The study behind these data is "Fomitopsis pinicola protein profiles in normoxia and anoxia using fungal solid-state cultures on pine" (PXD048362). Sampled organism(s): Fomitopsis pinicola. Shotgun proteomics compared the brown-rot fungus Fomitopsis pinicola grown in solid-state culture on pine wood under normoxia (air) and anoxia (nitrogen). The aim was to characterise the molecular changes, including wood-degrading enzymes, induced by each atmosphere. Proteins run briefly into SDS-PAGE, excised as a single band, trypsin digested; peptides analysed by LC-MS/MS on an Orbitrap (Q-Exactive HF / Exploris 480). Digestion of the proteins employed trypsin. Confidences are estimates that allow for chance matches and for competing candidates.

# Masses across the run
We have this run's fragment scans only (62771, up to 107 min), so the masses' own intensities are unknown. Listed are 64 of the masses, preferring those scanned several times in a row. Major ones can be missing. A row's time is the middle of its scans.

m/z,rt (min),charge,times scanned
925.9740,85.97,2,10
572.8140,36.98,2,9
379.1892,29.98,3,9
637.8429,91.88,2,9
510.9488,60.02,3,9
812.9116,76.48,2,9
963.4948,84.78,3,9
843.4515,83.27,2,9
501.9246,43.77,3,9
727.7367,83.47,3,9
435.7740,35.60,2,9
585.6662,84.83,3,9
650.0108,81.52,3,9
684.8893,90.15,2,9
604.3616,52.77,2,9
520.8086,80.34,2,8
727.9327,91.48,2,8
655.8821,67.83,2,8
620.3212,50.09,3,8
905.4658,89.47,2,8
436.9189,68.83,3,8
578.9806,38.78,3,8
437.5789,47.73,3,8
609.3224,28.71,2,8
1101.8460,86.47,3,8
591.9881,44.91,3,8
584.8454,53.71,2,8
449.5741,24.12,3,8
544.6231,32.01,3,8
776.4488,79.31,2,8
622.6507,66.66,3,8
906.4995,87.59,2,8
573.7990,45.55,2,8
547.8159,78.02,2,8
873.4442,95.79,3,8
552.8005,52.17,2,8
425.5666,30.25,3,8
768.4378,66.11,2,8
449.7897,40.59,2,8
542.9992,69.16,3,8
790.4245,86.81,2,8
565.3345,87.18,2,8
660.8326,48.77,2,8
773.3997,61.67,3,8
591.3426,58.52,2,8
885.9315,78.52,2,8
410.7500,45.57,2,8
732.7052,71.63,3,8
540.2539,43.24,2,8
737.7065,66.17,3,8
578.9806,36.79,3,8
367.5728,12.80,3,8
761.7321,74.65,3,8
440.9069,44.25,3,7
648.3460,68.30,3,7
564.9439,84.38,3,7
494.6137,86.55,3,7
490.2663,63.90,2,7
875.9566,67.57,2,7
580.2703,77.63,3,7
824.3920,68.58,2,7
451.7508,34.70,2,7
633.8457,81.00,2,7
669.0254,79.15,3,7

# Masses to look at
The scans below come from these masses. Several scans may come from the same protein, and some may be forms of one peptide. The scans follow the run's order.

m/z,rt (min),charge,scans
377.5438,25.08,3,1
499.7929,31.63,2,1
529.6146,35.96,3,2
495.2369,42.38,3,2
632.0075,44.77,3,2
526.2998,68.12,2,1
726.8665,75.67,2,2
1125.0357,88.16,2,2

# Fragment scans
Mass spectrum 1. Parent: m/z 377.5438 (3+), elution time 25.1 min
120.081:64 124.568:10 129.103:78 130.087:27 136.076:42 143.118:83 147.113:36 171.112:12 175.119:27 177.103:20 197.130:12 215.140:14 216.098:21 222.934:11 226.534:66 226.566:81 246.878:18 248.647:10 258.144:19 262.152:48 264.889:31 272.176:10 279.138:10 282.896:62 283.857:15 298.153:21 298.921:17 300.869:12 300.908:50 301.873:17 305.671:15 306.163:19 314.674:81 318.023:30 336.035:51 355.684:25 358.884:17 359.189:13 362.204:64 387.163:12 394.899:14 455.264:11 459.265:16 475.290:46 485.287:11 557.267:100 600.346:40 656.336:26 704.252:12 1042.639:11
Fragment matches: y1+ (147.113) | y3+ (362.204) | y4+ (475.290) | b2+ (171.112) | b5+ (557.267) | b5++ (279.138) | b6+ (656.336) | y1-H2O+ (129.103) | y1-NH3+ (130.087) | y2-NH3+ (258.144) | a2+ (143.118) | internal RDD (387.163)
Likeliest peptide: GLRDDVLSQK [0.99]

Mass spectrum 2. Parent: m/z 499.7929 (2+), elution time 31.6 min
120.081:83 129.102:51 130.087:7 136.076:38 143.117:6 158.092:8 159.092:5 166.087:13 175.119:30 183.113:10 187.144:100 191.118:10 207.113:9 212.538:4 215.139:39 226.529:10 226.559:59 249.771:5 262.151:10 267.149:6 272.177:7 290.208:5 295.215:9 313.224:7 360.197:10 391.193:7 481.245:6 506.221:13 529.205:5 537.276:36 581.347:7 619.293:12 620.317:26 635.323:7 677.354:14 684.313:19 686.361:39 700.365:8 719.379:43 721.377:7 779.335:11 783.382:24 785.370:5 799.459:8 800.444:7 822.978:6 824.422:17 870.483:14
Fragment matches: y1+ (175.119) | y5+ (686.361) | y6+ (799.459) | y7+ (870.483) | b3+ (313.224) | y1-NH3+ (158.092) | b2-NH3+ (183.113) | b3-H2O+ (295.215) | Imm-W (159.092)
Likeliest peptide: KALPEVWR [0.90]

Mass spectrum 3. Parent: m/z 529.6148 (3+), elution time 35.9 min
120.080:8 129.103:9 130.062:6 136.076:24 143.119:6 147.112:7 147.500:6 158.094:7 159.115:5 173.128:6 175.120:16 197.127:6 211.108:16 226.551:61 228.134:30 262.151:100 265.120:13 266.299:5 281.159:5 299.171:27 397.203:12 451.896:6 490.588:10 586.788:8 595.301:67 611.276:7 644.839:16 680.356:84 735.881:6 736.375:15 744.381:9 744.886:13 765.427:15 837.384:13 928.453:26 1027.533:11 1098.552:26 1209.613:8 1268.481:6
Fragment matches: y1+ (175.120) | y2+ (262.151) | y5+ (611.276) | y7+ (837.384) | y10++ (595.301) | y11++ (644.839) | y12++ (680.356) | y13++ (744.381) | b2+ (228.134) | b3+ (299.171) | y1-NH3+ (158.094) | y10-NH3++ (586.788) | y13-NH3++ (735.881) | b2-NH3+ (211.108) | b3-H2O+ (281.159) | internal VP (197.127) | Imm-F (120.080) | y13++ iso1 (744.886)
Likeliest peptide: VQAVPVRPESFDSR [0.99]

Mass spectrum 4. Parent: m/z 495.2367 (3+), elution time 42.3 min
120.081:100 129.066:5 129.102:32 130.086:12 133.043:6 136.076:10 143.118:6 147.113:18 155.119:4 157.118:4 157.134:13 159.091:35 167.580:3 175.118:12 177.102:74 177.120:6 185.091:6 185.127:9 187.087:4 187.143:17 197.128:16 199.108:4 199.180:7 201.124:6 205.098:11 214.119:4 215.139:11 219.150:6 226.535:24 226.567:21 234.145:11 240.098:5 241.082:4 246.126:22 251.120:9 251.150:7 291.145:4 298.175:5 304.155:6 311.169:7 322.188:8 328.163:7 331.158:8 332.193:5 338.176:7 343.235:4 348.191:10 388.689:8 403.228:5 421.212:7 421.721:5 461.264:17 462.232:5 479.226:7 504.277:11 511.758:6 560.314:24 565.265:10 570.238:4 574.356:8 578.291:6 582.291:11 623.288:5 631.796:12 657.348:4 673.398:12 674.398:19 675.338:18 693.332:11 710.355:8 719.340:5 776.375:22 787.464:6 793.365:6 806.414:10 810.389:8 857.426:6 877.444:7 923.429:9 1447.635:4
Fragment matches: y1+ (147.113) | y5+ (582.291) | y6+ (719.340) | y7+ (776.375) | y7++ (388.689) | y8+ (923.429) | y9++ (511.758) | b2+ (205.098) | y1-H2O+ (129.102) | y1-NH3+ (130.086) | y5-NH3+ (565.265) | y11-NH3++ (631.796) | b2-H2O+ (187.087) | a2+ (177.102) | Imm-F (120.081) | Imm-Y (136.076)
Likeliest peptide: GFQEVFGHGYNTK [0.99]

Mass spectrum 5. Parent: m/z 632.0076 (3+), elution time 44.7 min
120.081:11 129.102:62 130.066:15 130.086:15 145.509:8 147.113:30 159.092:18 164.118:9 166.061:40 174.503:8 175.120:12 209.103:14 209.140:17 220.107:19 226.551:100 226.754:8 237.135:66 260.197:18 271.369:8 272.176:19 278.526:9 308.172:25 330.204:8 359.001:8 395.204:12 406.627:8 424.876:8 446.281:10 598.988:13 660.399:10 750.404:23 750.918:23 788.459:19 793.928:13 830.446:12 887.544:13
Fragment matches: y1+ (147.113) | y2+ (260.197) | y3+ (446.281) | y5+ (660.399) | y6+ (788.459) | y7+ (887.544) | y12++ (750.404) | y13++ (793.928) | y15+++ (598.988) | b2+ (237.135) | b3+ (308.172) | b4+ (395.204) | y1-H2O+ (129.102) | y1-NH3+ (130.086) | a2+ (209.140) | internal HA (209.103) | Imm-W (159.092)
Likeliest peptide: VHASPEEEKVQTLWLK [0.99]

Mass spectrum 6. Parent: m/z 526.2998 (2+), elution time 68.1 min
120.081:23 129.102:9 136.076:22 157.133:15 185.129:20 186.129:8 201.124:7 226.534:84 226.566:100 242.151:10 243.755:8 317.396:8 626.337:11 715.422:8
Fragment matches: y5+ (626.337) | b2+ (185.129) | y1-H2O+ (129.102) | a2+ (157.133) | Imm-F (120.081)
Likeliest peptide: LALQFANFK [0.75]

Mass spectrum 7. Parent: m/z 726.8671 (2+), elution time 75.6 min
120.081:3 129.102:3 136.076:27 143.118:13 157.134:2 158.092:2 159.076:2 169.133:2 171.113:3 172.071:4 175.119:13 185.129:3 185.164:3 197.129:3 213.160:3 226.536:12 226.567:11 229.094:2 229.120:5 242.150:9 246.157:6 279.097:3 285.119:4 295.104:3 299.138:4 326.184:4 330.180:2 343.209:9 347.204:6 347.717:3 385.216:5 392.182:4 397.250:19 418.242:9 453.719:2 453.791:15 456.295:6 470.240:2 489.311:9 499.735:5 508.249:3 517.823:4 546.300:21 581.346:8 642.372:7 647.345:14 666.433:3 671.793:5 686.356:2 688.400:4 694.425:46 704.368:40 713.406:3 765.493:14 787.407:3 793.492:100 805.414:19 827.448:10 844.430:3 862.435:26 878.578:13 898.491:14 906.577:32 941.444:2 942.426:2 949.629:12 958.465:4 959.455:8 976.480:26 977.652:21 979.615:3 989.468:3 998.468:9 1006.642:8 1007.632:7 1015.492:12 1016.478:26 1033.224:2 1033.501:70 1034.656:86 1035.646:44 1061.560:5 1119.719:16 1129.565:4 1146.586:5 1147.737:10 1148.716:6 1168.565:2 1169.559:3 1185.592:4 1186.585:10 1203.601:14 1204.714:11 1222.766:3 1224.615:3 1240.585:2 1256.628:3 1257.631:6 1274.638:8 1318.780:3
Fragment matches: y1+ (175.119) | y2+ (246.157) | y3+ (343.209) | y4+ (456.295) | y5+ (642.372) | y6+ (713.406) | y7+ (827.448) | y8+ (898.491) | y9+ (1061.560) | y10+ (1224.615) | b2+ (229.120) | b3+ (392.182) | y1-NH3+ (158.092) | y3-NH3+ (326.184) | Imm-Y (136.076)
Likeliest peptide: LDYYANAWLPAR [0.90]

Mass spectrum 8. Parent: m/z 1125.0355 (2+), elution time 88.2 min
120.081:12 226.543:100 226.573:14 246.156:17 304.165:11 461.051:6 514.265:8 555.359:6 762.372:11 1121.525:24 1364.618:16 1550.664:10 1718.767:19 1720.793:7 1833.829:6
Fragment matches: y2+ (246.156) | y7+ (762.372) | y10+ (1121.525) | y12+ (1364.618) | y13+ (1550.664) | y15+ (1718.767) | b3+ (304.165) | b5-NH3+ (514.265) | Imm-F (120.081)
Likeliest peptide: VGFLNPAWNEPFDSNTVDAR [0.90]

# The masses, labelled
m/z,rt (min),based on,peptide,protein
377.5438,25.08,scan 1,GLRDDVLSQK,Metal-dependent protein hydrolase (S8EGS1)
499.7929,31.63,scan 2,KALPEVWR,Metal-dependent protein hydrolase (S8EGS1)
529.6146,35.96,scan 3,VQAVPVRPESFDSR,Metal-dependent protein hydrolase (S8EGS1)
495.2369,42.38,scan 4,GFQEVFGHGYNTK,Metal-dependent protein hydrolase (S8EGS1)
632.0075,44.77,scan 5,VHASPEEEKVQTLWLK,Metal-dependent protein hydrolase (S8EGS1)
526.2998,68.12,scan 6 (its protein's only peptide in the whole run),LALQFANFK (uncertain),"Translation initiation factor eIF2B subunit delta (A0A165SYK4), if the peptide is right (rests on one peptide)"
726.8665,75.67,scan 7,LDYYANAWLPAR,Metal-dependent protein hydrolase (S8EGS1)
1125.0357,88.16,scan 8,VGFLNPAWNEPFDSNTVDAR,Metal-dependent protein hydrolase (S8EGS1)

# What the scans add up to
- Scans 1, 2, 3, 4, 5, 7 and 8: 7 peptides of Metal-dependent protein hydrolase (FOMPIDRAFT_1021967, S8EGS1, Fomitopsis schrenkii). These scans cover residues 89-101, 121-136, 173-192, 208-219 and 283-314 of its 348 residues.